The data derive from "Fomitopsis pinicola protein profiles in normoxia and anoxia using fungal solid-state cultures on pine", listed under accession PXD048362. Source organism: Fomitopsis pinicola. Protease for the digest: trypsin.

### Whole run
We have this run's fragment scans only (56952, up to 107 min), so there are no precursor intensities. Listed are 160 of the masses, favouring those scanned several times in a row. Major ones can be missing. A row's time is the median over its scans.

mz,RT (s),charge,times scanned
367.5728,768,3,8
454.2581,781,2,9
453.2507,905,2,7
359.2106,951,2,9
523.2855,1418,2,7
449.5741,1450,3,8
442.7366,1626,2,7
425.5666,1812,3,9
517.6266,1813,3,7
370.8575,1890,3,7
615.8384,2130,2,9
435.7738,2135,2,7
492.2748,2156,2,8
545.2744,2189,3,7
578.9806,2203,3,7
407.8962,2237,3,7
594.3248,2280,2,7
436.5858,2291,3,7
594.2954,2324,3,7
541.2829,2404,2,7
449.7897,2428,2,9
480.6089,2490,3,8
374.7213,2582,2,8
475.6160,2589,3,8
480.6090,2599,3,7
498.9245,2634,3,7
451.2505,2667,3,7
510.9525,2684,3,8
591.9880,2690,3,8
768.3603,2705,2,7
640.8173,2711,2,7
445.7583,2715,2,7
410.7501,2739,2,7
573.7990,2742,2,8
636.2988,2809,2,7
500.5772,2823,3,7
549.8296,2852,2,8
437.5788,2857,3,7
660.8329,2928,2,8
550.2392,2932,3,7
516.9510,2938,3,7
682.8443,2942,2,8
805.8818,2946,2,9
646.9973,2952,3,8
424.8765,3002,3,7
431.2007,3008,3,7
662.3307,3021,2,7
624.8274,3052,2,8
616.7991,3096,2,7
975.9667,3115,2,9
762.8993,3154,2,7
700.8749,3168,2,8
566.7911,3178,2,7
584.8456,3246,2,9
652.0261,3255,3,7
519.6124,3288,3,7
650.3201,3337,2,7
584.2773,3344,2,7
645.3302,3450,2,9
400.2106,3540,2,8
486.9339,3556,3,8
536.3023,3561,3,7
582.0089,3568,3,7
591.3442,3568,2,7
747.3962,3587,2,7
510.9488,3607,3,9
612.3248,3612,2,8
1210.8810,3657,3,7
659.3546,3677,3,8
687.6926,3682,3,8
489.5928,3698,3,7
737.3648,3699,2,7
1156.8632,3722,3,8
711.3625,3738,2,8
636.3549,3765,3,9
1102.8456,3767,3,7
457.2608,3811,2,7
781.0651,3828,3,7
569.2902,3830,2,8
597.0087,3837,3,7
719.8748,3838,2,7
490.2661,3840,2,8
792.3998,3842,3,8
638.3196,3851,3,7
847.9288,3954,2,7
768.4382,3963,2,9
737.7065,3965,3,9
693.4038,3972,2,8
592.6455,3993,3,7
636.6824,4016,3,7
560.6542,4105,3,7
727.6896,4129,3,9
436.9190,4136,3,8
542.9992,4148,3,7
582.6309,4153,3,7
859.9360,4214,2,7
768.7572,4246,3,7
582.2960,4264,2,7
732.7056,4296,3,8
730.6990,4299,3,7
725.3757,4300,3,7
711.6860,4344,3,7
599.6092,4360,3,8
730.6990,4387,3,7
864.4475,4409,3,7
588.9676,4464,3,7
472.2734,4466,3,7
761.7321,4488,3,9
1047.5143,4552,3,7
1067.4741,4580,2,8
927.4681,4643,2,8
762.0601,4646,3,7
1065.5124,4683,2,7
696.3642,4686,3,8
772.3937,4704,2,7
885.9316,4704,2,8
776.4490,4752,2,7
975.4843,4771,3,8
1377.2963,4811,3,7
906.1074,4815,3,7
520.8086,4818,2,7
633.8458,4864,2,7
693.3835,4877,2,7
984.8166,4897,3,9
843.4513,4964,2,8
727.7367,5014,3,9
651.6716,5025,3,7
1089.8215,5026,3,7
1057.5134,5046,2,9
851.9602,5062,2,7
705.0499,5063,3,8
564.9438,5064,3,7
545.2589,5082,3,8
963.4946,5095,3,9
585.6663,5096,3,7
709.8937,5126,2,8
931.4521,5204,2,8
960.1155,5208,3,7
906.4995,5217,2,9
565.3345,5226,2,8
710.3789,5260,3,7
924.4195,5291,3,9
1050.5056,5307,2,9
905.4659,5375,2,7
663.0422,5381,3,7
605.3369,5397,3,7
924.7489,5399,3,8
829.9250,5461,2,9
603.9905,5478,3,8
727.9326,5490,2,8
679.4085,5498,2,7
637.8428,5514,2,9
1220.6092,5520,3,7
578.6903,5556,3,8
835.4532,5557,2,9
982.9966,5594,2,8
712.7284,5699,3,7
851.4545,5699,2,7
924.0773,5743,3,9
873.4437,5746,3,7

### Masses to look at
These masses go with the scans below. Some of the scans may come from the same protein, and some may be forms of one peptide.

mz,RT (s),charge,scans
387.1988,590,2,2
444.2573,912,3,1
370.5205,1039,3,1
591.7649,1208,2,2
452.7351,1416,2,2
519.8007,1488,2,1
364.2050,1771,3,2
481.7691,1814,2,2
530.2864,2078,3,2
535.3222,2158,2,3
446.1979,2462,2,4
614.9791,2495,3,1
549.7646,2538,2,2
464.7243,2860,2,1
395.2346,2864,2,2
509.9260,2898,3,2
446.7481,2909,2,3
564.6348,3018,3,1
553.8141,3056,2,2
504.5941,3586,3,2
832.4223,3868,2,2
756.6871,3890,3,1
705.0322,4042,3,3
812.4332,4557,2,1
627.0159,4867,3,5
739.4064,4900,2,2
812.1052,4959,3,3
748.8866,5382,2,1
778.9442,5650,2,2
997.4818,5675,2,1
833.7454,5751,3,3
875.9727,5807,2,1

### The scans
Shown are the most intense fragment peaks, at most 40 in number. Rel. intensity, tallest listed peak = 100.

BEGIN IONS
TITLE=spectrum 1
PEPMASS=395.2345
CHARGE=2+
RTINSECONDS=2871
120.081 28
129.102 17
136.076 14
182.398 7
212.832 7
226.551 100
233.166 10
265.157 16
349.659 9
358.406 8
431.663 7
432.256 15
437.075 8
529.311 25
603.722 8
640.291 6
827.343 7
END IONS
Fragment assignments:
- y_4, 432.256
- y_5, 529.311
- y_5 2+, 265.157
- a_2, 233.166
- immonium F, 120.081
ID: LFPSIGR (tentative, 60%); or something unlisted (tentative, 40%)

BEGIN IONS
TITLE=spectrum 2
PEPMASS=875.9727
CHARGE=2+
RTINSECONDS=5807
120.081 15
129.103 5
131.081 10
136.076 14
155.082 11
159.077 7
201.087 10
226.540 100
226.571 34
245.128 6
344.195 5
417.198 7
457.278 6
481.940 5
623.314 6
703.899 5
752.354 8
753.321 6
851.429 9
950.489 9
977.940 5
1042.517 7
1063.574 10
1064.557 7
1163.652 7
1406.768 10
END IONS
Fragment assignments:
- y_5, 623.314
- y_6, 752.354
- y_7, 851.429
- y_8, 950.489
- y_9, 1063.574
- y_12, 1406.768
- y_12 2+, 703.899
- a_2, 129.103
- internal PFV, 344.195
- internal PFVL, 457.278
- immonium F, 120.081
ID: VGTSPFVLVVESFNQK (fairly confident, 90%)

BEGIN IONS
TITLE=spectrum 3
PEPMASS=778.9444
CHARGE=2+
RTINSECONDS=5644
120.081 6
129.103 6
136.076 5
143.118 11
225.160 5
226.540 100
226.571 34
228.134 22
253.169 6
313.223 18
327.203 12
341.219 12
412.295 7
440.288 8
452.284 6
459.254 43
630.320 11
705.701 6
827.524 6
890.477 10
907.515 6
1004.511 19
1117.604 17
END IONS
Fragment assignments:
- y_5, 459.254
- y_7, 630.320
- y_9, 890.477
- y_10, 1004.511
- y_11, 1117.604
- b_3, 228.134
- b_4, 341.219
- b_5, 440.288
- y_1-H2O, 129.103
- a_2, 143.118
- a_4, 313.223
- a_5, 412.295
- internal VIN, 327.203
- immonium F, 120.081
ID: GLGLVINLFGNPGTGK (fairly confident, 90%)

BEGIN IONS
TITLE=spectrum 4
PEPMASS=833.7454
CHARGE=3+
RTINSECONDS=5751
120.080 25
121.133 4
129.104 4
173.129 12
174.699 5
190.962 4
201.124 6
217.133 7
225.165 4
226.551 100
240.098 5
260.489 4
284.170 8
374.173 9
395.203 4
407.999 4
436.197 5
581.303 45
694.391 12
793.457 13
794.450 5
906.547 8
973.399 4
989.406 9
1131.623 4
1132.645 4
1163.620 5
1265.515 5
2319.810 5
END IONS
Fragment assignments:
- y_2, 284.170
- y_5, 581.303
- y_6, 694.391
- y_7, 793.457
- y_8, 906.547
- y_10, 1163.620
- b_2, 201.124
- y_1-H2O, 129.104
- y_3-H2O, 395.203
- a_2, 173.129
- internal PFE, 374.173
- immonium F, 120.080
ID: VTPFEWNDEAFEQLVIPAEHK (fairly confident, 90%)

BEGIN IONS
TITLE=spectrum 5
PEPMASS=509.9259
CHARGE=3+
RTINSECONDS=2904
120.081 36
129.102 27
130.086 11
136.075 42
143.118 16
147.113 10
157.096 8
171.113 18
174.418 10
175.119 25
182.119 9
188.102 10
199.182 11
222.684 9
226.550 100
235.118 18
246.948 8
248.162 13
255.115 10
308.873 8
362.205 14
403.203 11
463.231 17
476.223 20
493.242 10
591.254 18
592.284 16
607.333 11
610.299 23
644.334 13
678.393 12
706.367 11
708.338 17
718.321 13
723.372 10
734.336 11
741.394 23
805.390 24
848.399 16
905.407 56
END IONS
Fragment assignments:
- y_1, 175.119
- y_6, 708.338
- y_7, 805.390
- y_7 2+, 403.203
- b_2, 235.118
- b_4, 463.231
- b_5, 610.299
- y_6-CH4SO, 644.334
- y_7-CH4SO, 741.394
- b_5-H2O, 592.284
- immonium F, 120.081
ID: HPEVFIPSGIM[Oxidation]ER (confident, 99%)

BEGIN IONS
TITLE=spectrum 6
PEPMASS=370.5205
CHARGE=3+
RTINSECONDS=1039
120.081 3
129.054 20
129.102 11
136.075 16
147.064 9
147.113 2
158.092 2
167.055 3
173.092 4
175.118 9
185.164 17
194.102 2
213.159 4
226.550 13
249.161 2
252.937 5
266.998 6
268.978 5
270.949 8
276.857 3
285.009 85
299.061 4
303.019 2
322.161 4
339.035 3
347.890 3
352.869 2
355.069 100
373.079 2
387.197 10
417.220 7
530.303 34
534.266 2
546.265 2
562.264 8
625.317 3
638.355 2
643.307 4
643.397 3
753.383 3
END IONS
Fragment assignments: no ion series assigned
ID: unassigned

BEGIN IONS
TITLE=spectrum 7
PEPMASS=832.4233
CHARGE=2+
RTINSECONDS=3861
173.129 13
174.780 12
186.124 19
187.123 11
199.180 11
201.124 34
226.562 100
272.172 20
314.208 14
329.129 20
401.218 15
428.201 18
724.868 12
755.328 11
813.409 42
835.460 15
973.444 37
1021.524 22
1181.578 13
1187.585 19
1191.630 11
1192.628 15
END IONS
Fragment assignments:
- y_2, 272.172
- y_3, 401.218
- y_7, 813.409
- y_8, 973.444
- y_10, 1187.585
- b_2, 201.124
- b_3, 314.208
- a_2, 173.129
ID: TVLYTLC[Carbamidomethyl]PVTDEPR (confident, 99%)

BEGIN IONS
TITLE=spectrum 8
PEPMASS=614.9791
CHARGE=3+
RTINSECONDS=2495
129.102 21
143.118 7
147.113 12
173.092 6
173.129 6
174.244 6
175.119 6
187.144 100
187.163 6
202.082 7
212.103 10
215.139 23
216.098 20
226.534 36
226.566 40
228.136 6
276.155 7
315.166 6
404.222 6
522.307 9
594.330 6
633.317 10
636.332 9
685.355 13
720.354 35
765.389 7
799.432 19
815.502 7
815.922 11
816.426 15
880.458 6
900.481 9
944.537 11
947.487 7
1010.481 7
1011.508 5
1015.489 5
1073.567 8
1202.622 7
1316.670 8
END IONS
Fragment assignments:
- y_1, 175.119
- y_5, 633.317
- y_6, 720.354
- y_9, 947.487
- y_12 2+, 636.332
- b_6, 685.355
- b_10, 1010.481
- b_7-NH3, 765.389
ID: KVNDDLPNGGLSSEELR (fairly confident, 90%)

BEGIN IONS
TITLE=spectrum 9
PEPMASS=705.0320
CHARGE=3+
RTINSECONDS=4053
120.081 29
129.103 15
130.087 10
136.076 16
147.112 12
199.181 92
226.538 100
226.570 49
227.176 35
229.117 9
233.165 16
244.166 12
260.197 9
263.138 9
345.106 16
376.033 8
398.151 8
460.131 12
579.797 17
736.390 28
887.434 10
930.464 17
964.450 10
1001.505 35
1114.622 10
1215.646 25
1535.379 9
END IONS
Fragment assignments:
- y_1, 147.112
- y_2, 260.197
- y_6, 736.390
- y_8, 930.464
- y_9, 1001.505
- y_11, 1215.646
- y_16 2+, 887.434
- b_2, 227.176
- y_1-H2O, 129.103
- y_1-NH3, 130.087
- a_2, 199.181
- internal ID, 229.117
- internal DDN, 345.106
- internal DDND, 460.131
- immonium Y, 136.076
ID: LIIDDNDVTIAGHPSEYLK (fairly confident, 90%)

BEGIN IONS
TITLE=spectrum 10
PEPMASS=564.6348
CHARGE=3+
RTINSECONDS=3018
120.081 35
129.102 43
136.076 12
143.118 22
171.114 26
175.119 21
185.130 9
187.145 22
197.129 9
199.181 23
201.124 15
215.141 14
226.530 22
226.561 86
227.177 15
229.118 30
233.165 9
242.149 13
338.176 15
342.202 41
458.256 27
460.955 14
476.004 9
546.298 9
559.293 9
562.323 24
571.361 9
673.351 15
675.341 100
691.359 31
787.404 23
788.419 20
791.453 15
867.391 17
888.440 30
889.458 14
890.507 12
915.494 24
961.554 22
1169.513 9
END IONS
Fragment assignments:
- y_6, 562.323
- y_7, 691.359
- b_5, 571.361
- b_8, 888.440
- y_1-H2O, 129.102
- y_4-NH3 2+, 201.124
- y_7-H2O, 673.351
- y_8-NH3, 787.404
ID: KVMVIDSDLEGSTGLK (fairly confident, 90%)

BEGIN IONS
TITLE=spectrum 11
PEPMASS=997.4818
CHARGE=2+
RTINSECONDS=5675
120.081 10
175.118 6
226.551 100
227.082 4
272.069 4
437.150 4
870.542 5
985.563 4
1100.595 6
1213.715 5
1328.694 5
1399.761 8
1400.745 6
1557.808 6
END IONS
Fragment assignments:
- y_1, 175.118
- y_7, 870.542
- y_8, 985.563
- y_9, 1100.595
- y_11, 1328.694
- y_12, 1399.761
- y_14, 1557.808
- b_3, 437.150
- b_2-H2O, 272.069
- immonium F, 120.081
ID: EC[Carbamidomethyl]FSAADLDDLNIEIIR (fairly confident, 90%)

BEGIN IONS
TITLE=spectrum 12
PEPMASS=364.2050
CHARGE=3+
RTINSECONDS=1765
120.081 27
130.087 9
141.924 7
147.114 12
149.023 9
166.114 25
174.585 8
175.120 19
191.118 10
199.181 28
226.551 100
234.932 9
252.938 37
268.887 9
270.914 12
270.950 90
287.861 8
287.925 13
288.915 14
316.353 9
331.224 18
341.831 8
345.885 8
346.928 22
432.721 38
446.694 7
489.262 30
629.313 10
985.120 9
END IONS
Fragment assignments:
- y_1, 175.120
- y_2, 331.224
- y_2 2+, 166.114
- y_7 2+, 432.721
- y_8 2+, 489.262
- a_2, 199.181
- immonium F, 120.081
ID: ILAFEADRR (leaning, 75%); or something unlisted (doubtful, 25%)

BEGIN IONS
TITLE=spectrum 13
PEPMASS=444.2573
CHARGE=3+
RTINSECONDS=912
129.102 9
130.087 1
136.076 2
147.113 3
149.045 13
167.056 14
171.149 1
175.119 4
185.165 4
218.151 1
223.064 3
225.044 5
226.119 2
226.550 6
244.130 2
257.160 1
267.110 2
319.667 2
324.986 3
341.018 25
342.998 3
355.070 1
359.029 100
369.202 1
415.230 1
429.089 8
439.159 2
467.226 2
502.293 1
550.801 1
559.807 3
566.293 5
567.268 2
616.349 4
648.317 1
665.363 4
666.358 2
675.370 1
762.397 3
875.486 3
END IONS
Fragment assignments:
- y_1, 147.113
- y_2, 218.151
- y_6, 675.370
- y_7, 762.397
- y_8, 875.486
- y_9 2+, 502.293
- y_10 2+, 559.807
- y_11 2+, 616.349
- y_1-H2O, 129.102
- y_1-NH3, 130.087
- y_10-H2O 2+, 550.801
- a_2, 185.165
ID: VLDKLSKEEAAK (fairly confident, 90%)
Probably co-isolated: HEGDKVVVYER/3 at m/z 444.23, with y_1 175.119, b_2 267.110, b_4 439.159, y_3 467.226, y_4 566.293, y_5 665.363

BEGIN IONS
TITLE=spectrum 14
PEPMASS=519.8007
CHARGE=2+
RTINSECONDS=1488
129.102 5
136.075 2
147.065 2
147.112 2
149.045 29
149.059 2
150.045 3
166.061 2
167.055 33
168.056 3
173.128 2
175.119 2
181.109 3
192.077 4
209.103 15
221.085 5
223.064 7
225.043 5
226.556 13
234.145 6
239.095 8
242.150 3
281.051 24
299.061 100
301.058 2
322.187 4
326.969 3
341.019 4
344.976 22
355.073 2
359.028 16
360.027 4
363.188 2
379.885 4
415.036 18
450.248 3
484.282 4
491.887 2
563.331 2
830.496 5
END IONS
Fragment assignments:
- y_1, 147.112
- y_2, 234.145
- y_3, 363.188
- y_7, 830.496
- y_8 2+, 484.282
- b_2, 209.103
- b_3, 322.187
- b_4, 450.248
- b_5, 563.331
- y_1-H2O, 129.102
- a_2, 181.109
ID: AHLQILESK (fairly confident, 90%)

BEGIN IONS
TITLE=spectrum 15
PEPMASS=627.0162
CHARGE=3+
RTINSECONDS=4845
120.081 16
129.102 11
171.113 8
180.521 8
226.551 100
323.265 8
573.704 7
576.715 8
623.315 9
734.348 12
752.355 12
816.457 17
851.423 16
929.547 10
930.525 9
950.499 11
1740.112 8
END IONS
Compared with scan 2, the neutral mass is about 128.10 Da heavier. Recurring here: scan 2's y_5, y_6, y_7 and y_8.
Fragment assignments:
- y_5, 623.315
- y_6, 752.355
- y_7, 851.423
- y_8, 950.499
- b_8, 816.457
- b_9, 929.547
- y_1-H2O, 129.102
- y_6-H2O, 734.348
- immonium F, 120.081
ID: KVGTSPFVLVVESFNQK (fairly confident, 90%)

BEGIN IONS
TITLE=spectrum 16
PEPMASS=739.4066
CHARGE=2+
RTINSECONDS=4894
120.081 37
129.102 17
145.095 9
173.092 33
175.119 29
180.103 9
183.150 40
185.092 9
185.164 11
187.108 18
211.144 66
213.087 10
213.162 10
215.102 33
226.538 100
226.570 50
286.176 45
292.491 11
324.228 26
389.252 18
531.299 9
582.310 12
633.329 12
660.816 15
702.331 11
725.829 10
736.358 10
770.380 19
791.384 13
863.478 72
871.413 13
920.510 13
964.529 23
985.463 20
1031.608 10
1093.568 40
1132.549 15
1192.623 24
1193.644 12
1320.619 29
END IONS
Fragment assignments:
- y_1, 175.119
- y_7, 863.478
- y_8, 964.529
- y_9, 1093.568
- b_2, 173.092
- b_3, 286.176
- a_2, 145.095
- immonium F, 120.081
ID: TALVETPLAPYFR (confident, 99%)

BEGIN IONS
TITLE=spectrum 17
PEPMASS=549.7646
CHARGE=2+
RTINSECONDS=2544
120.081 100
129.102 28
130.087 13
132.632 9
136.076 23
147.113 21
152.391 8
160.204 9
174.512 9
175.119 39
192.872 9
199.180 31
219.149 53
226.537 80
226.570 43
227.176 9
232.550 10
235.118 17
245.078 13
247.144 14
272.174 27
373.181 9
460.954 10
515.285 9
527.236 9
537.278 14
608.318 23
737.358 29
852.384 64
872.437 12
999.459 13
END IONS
Fragment assignments:
- y_1, 175.119
- y_4, 537.278
- y_5, 608.318
- y_6, 737.358
- y_7, 852.384
- y_8, 999.459
- b_2, 247.144
- y_3-NH3, 373.181
- a_2, 219.149
- internal DE, 245.078
- immonium F, 120.081
ID: VFDEAFQSR (confident, 99%)

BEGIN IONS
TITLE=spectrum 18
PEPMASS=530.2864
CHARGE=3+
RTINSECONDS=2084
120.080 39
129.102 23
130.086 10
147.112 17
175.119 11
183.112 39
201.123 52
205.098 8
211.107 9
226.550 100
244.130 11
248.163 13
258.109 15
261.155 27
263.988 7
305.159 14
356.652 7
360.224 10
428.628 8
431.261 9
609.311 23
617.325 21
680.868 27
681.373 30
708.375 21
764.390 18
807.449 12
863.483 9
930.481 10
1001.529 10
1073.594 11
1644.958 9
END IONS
Fragment assignments:
- y_1, 147.112
- y_2, 261.155
- y_3, 360.224
- y_4, 431.261
- y_6, 617.325
- y_7, 764.390
- y_13 2+, 680.868
- y_1-H2O, 129.102
- y_1-NH3, 130.086
- y_2-NH3, 244.130
- b_2-H2O, 211.107
- b_6-H2O, 609.311
- b_6-H2O 2+, 305.159
- b_7-H2O, 708.375
- b_8-H2O, 807.449
- a_2, 201.123
- internal FG, 205.098
- internal GEA, 258.109
- immonium F, 120.080
- y_13 2+ isotope, 681.373
ID: EVGANRVVFGEAVNK (confident, 99%)

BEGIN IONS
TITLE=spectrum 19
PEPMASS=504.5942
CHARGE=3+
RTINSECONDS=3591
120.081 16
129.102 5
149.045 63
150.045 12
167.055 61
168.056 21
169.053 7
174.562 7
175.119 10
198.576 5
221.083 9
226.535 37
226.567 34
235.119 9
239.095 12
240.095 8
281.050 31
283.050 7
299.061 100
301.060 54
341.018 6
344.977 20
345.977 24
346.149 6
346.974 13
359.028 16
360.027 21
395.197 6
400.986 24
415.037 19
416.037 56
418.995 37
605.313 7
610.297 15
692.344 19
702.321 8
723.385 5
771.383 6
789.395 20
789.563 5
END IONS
Against scan 5, this peptide measures about 16.00 Da lighter. Shared peaks include that scan's b_2, b_5 and y_1. Moved by the same mass, divided by the ion's charge: scan 5's y_6 to 692.344, y_7 to 789.395, y_7 2+ to 395.197.
Fragment assignments:
- y_1, 175.119
- y_5, 605.313
- y_6, 692.344
- y_7, 789.395
- y_7 2+, 395.197
- b_2, 235.119
- b_5, 610.297
- b_6, 723.385
- y_7-H2O, 771.383
- b_3-H2O, 346.149
- immonium F, 120.081
ID: HPEVFIPSGIMER (fairly confident, 90%)

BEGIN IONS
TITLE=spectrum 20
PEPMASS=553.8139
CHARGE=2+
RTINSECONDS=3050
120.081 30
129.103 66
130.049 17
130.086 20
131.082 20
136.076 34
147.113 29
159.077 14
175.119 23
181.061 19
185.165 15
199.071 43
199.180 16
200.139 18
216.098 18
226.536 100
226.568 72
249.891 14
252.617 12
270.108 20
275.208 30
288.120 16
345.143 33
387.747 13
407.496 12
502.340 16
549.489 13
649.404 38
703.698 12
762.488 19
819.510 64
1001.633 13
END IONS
Fragment assignments:
- y_1, 147.113
- y_2, 275.208
- y_4, 502.340
- y_5, 649.404
- y_6, 762.488
- y_7, 819.510
- b_1, 130.049
- b_3, 288.120
- b_4, 345.143
- y_1-H2O, 129.103
- y_1-NH3, 130.086
- b_2-H2O, 199.071
- b_3-H2O, 270.108
- internal SA-CO, 131.082
- internal SA, 159.077
- internal SAG, 216.098
- immonium F, 120.081
ID: [Acetyl]-SSAGLFNIKK (confident, 99%)

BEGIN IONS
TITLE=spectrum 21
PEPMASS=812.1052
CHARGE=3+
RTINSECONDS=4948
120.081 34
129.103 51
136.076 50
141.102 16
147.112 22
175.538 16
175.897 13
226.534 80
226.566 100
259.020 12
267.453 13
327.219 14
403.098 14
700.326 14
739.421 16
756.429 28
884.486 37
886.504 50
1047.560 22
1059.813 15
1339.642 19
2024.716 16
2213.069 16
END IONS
Fragment assignments:
- y_1, 147.112
- y_8, 756.429
- y_10, 884.486
- y_11, 1047.560
- b_7, 739.421
- b_8, 886.504
- y_1-H2O, 129.103
- immonium F, 120.081
- immonium Y, 136.076
ID: KISELPAFPIQYYAGPGGVEGLK (fairly confident, 90%)

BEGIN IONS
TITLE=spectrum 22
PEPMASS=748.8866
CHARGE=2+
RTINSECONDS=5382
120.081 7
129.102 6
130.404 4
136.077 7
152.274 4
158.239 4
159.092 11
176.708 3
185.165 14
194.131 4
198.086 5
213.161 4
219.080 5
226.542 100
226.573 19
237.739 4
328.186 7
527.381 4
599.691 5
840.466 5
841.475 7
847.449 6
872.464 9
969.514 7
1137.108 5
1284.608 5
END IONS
Fragment assignments:
- y_8, 840.466
- y_9, 969.514
- y_12, 1284.608
- b_2, 213.161
- b_3, 328.186
- y_1-H2O, 129.102
- a_2, 185.165
- immonium F, 120.081
ID: VLDEAEGFASAFLK (fairly confident, 90%)

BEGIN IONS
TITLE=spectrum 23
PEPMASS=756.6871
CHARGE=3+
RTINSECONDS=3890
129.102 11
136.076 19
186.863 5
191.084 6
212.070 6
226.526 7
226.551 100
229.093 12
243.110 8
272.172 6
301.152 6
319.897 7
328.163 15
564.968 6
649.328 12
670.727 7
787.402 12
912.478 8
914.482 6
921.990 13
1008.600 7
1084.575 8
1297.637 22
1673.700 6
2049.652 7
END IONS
Fragment assignments: no ion series assigned
ID: unassigned

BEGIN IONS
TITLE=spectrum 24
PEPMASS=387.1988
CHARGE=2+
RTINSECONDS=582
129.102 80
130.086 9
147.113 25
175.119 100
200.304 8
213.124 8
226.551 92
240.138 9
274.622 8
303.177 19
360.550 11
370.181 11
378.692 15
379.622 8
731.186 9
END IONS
Fragment assignments: no ion series assigned
ID: unassigned

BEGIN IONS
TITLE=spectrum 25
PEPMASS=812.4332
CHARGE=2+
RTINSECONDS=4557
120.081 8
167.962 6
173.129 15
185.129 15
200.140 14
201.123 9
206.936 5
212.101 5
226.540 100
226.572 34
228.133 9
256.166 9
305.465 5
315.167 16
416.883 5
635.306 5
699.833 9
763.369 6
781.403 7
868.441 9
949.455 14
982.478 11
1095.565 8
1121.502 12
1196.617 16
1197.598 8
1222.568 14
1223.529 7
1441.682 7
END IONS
Fragment assignments:
- y_7, 781.403
- y_8, 868.441
- y_9, 982.478
- y_10, 1095.565
- y_11, 1196.617
- b_2, 201.123
- b_3, 315.167
- a_2, 173.129
- immonium F, 120.081
ID: SINITINSFGTELSK (confident, 99%)
Probably co-isolated: IAAFTGDWQFESPR/2 at m/z 812.89, with b_2 185.129, b_3 256.166, y_6 763.369, y_7 949.455, y_9 1121.502

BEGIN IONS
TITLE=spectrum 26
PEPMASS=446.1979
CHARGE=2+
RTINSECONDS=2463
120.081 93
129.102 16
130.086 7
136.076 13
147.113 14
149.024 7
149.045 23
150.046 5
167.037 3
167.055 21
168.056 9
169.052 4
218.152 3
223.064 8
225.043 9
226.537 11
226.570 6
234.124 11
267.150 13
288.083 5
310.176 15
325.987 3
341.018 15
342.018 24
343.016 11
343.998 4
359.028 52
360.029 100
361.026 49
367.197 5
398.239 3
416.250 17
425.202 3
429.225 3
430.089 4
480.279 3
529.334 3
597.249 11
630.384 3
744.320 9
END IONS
Fragment assignments:
- y_1, 147.113
- y_2, 310.176
- y_3, 425.202
- y_5, 597.249
- y_6, 744.320
- y_1-H2O, 129.102
- y_1-NH3, 130.086
- a_2, 267.150
- internal GDD, 288.083
- immonium F, 120.081
- immonium Y, 136.076
ID: FFGDDYK (confident, 98%)

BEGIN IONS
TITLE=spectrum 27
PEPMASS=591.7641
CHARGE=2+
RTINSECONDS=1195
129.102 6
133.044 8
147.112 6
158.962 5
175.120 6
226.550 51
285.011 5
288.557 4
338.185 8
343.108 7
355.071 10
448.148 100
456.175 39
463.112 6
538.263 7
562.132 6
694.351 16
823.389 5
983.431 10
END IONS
Fragment assignments:
- y_1, 175.120
- y_2, 338.185
- y_4, 538.263
- y_6, 694.351
- y_7, 823.389
- y_8, 983.431
- b_3-NH3, 343.108
- immonium C(cam), 133.044
ID: QAC[Carbamidomethyl]EGVAEYR (confident, 99%)

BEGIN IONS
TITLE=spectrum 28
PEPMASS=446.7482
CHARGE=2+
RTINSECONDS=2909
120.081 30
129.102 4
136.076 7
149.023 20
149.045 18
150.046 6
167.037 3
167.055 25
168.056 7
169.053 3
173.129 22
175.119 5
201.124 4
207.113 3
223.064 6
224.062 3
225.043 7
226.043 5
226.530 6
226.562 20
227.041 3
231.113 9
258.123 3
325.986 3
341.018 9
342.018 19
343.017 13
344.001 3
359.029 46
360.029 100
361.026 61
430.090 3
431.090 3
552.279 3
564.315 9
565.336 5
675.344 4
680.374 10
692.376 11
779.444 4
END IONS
Fragment assignments:
- y_1, 175.119
- y_4, 564.315
- y_5, 692.376
- b_2, 201.124
- y_5-NH3, 675.344
- a_2, 173.129
- immonium F, 120.081
ID: SLQFLER (fairly confident, 90%)

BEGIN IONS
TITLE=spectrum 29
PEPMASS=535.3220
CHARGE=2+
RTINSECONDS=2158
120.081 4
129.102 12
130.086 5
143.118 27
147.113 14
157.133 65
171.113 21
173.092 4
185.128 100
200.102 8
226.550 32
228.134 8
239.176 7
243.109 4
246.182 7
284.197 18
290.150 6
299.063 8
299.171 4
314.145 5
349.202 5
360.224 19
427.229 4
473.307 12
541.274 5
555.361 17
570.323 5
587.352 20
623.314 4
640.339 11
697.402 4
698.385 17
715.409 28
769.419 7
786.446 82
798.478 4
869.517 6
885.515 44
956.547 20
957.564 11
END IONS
Fragment assignments:
- y_1, 147.113
- y_2, 246.182
- y_3, 360.224
- y_4, 473.307
- y_5, 587.352
- y_6, 715.409
- y_7, 786.446
- y_8, 885.515
- y_9, 956.547
- b_2, 185.128
- b_3, 284.197
- y_1-H2O, 129.102
- y_1-NH3, 130.086
- y_5-NH3, 570.323
- y_6-NH3, 698.385
- y_7-NH3, 769.419
- a_2, 157.133
- internal AV-CO, 143.118
- internal AV, 171.113
- internal AQ, 200.102
- internal NL, 228.134
- internal QN, 243.109
- internal VAQ, 299.171
- internal AQN, 314.145
- internal AQNL, 427.229
ID: LAVAQNLNVK (confident, 99%)

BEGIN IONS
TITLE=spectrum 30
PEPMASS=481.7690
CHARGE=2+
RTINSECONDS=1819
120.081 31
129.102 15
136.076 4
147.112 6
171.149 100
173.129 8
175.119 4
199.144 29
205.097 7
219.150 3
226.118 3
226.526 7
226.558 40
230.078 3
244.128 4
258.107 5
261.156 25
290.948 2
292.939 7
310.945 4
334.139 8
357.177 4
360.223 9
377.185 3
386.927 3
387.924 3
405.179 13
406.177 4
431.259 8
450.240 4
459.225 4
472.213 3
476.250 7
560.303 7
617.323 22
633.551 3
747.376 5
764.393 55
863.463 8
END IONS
Relative to scan 18, this peptide measures about 626.31 Da lighter. The peaks in common include that scan's y_1, y_2, y_3, y_4, y_6 and y_7.
Fragment assignments:
- y_1, 147.112
- y_2, 261.156
- y_3, 360.223
- y_4, 431.259
- y_5, 560.303
- y_6, 617.323
- y_7, 764.393
- y_8, 863.463
- b_2, 199.144
- y_1-H2O, 129.102
- y_2-NH3, 244.128
- a_2, 171.149
- internal FG, 205.097
- internal GEA, 258.107
- internal FGE, 334.139
- internal GEAV, 357.177
- internal FGEA, 405.179
- immonium F, 120.081
ID: VVFGEAVNK (confident, 99%)

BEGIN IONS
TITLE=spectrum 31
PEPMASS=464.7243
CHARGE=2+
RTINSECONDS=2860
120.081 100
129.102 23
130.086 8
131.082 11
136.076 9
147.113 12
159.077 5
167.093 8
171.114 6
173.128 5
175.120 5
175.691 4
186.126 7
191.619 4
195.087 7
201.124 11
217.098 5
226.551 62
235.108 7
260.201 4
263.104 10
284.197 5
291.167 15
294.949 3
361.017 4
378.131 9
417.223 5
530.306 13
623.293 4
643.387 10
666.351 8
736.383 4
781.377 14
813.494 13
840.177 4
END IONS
Fragment assignments:
- y_1, 147.113
- y_3, 291.167
- y_6, 666.351
- y_7, 781.377
- b_2, 263.104
- b_3, 378.131
- y_1-H2O, 129.102
- y_1-NH3, 130.086
- y_2-H2O, 186.126
- a_2, 235.108
- internal IS-CO, 173.128
- internal IS, 201.124
- immonium F, 120.081
ID: FDDFISGK (confident, 99%)
Probably co-isolated: IGLLIQNR/2 at m/z 463.79, with b_2 171.114, y_1 175.120, b_3 284.197, y_3 417.223, y_4 530.306, y_5 643.387, y_7 813.494

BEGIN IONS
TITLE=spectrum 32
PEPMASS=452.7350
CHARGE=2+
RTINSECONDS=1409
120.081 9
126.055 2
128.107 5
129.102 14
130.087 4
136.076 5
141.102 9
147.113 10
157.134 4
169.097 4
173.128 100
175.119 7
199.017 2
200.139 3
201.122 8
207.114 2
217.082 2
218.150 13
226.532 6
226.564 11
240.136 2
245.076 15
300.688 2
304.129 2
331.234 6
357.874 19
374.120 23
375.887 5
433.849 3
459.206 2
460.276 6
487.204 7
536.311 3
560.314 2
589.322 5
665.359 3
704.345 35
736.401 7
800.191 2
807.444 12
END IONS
Fragment assignments:
- y_1, 147.113
- y_2, 218.150
- y_3, 331.234
- y_4, 460.276
- y_5, 589.322
- y_6, 704.345
- b_2, 201.122
- y_1-H2O, 129.102
- y_1-NH3, 130.087
- y_2-H2O, 200.139
- a_2, 173.128
- internal DE-CO, 217.082
- internal DE, 245.076
- internal DEE, 374.120
- internal IDEE, 487.204
ID: SIDEEIAK (confident, 99%)

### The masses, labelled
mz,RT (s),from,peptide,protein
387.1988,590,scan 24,unknown,-
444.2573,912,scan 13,VLDKLSKEEAAK,Transketolase-like pyrimidine-binding domain-containing protein (S8G5V1)
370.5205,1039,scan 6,unknown,-
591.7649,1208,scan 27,QAC[Carbamidomethyl]EGVAEYR,V-type proton ATPase subunit (S8G4Q9)
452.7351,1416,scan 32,SIDEEIAK,DUF962-domain-containing protein (S8FX60)
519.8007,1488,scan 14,AHLQILESK,Uncharacterized protein (S8DUT2)
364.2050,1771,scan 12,ILAFEADRR (uncertain),"V-type proton ATPase subunit (S8G4Q9), if the peptide is right"
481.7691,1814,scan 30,VVFGEAVNK,Transketolase-like pyrimidine-binding domain-containing protein (S8G5V1)
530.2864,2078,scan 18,EVGANRVVFGEAVNK,Transketolase-like pyrimidine-binding domain-containing protein (S8G5V1)
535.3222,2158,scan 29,LAVAQNLNVK,Transketolase-like pyrimidine-binding domain-containing protein (S8G5V1)
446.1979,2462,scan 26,FFGDDYK,Transketolase-like pyrimidine-binding domain-containing protein (S8G5V1)
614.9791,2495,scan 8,KVNDDLPNGGLSSEELR,Uncharacterized protein (S8DUT2)
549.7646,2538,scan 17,VFDEAFQSR,Uncharacterized protein (S8DUT2)
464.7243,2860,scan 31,FDDFISGK,Uncharacterized protein (S8DUT2)
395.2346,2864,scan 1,LFPSIGR (uncertain),"V-type proton ATPase subunit (S8G4Q9), if the peptide is right"
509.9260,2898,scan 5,HPEVFIPSGIM[Oxidation]ER,Transketolase-like pyrimidine-binding domain-containing protein (S8G5V1)
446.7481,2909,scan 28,SLQFLER,Uncharacterized protein (S8DUT2)
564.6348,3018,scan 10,KVMVIDSDLEGSTGLK,Transketolase-like pyrimidine-binding domain-containing protein (S8G5V1)
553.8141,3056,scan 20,[Acetyl]-SSAGLFNIKK,DUF962-domain-containing protein (S8FX60)
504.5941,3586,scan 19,HPEVFIPSGIMER,Transketolase-like pyrimidine-binding domain-containing protein (S8G5V1)
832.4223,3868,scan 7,TVLYTLC[Carbamidomethyl]PVTDEPR,Uncharacterized protein (S8DUT2)
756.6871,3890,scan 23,unknown,-
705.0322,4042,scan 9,LIIDDNDVTIAGHPSEYLK,Transketolase-like pyrimidine-binding domain-containing protein (S8G5V1)
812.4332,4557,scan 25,SINITINSFGTELSK,V-type proton ATPase subunit (S8G4Q9)
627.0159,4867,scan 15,KVGTSPFVLVVESFNQK,Transketolase-like pyrimidine-binding domain-containing protein (S8G5V1)
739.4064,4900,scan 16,TALVETPLAPYFR,V-type proton ATPase subunit (S8G4Q9)
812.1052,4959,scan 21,KISELPAFPIQYYAGPGGVEGLK,Uncharacterized protein (S8DUT2)
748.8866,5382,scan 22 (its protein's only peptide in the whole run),VLDEAEGFASAFLK,Cytochrome P450 (S8G193) (rests on one peptide)
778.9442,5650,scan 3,GLGLVINLFGNPGTGK,Uncharacterized protein (S8DUT2)
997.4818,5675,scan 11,EC[Carbamidomethyl]FSAADLDDLNIEIIR,V-type proton ATPase subunit (S8G4Q9)
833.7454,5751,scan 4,VTPFEWNDEAFEQLVIPAEHK,Uncharacterized protein (S8DUT2)
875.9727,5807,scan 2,VGTSPFVLVVESFNQK,Transketolase-like pyrimidine-binding domain-containing protein (S8G5V1)

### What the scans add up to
- Scans 2, 5, 9, 10, 13, 15, 18, 19, 26, 29 and 30: 10 peptides of Transketolase-like pyrimidine-binding domain-containing protein (FOMPIDRAFT_1155393, S8G5V1, Fomitopsis schrenkii). These scans cover residues 184-212, 318-360, 366-378, 502-508 and 567-583 of its 639 residues.
- Scans 3, 4, 7, 8, 14, 17, 21, 28 and 31: 9 peptides of Uncharacterized protein (FOMPIDRAFT_130886, S8DUT2, Fomitopsis schrenkii). These scans cover residues 149-157, 215-228, 316-338, 462-482, 500-523, 581-587, 614-622 and 647-663 of its 716 residues.
- Scans 11, 16, 25 and 27: 4 peptides of V-type proton ATPase subunit (FOMPIDRAFT_69178, S8G4Q9, Fomitopsis schrenkii). These scans cover residues 150-179, 217-231 and 263-272 of its 373 residues. Scans 1 and 12 may belong here too.
- Scans 20 and 32: 2 peptides of DUF962-domain-containing protein (FOMPIDRAFT_1015111, S8FX60, Fomitopsis schrenkii). These scans cover residues 2-11 and 178-185 of its 197 residues.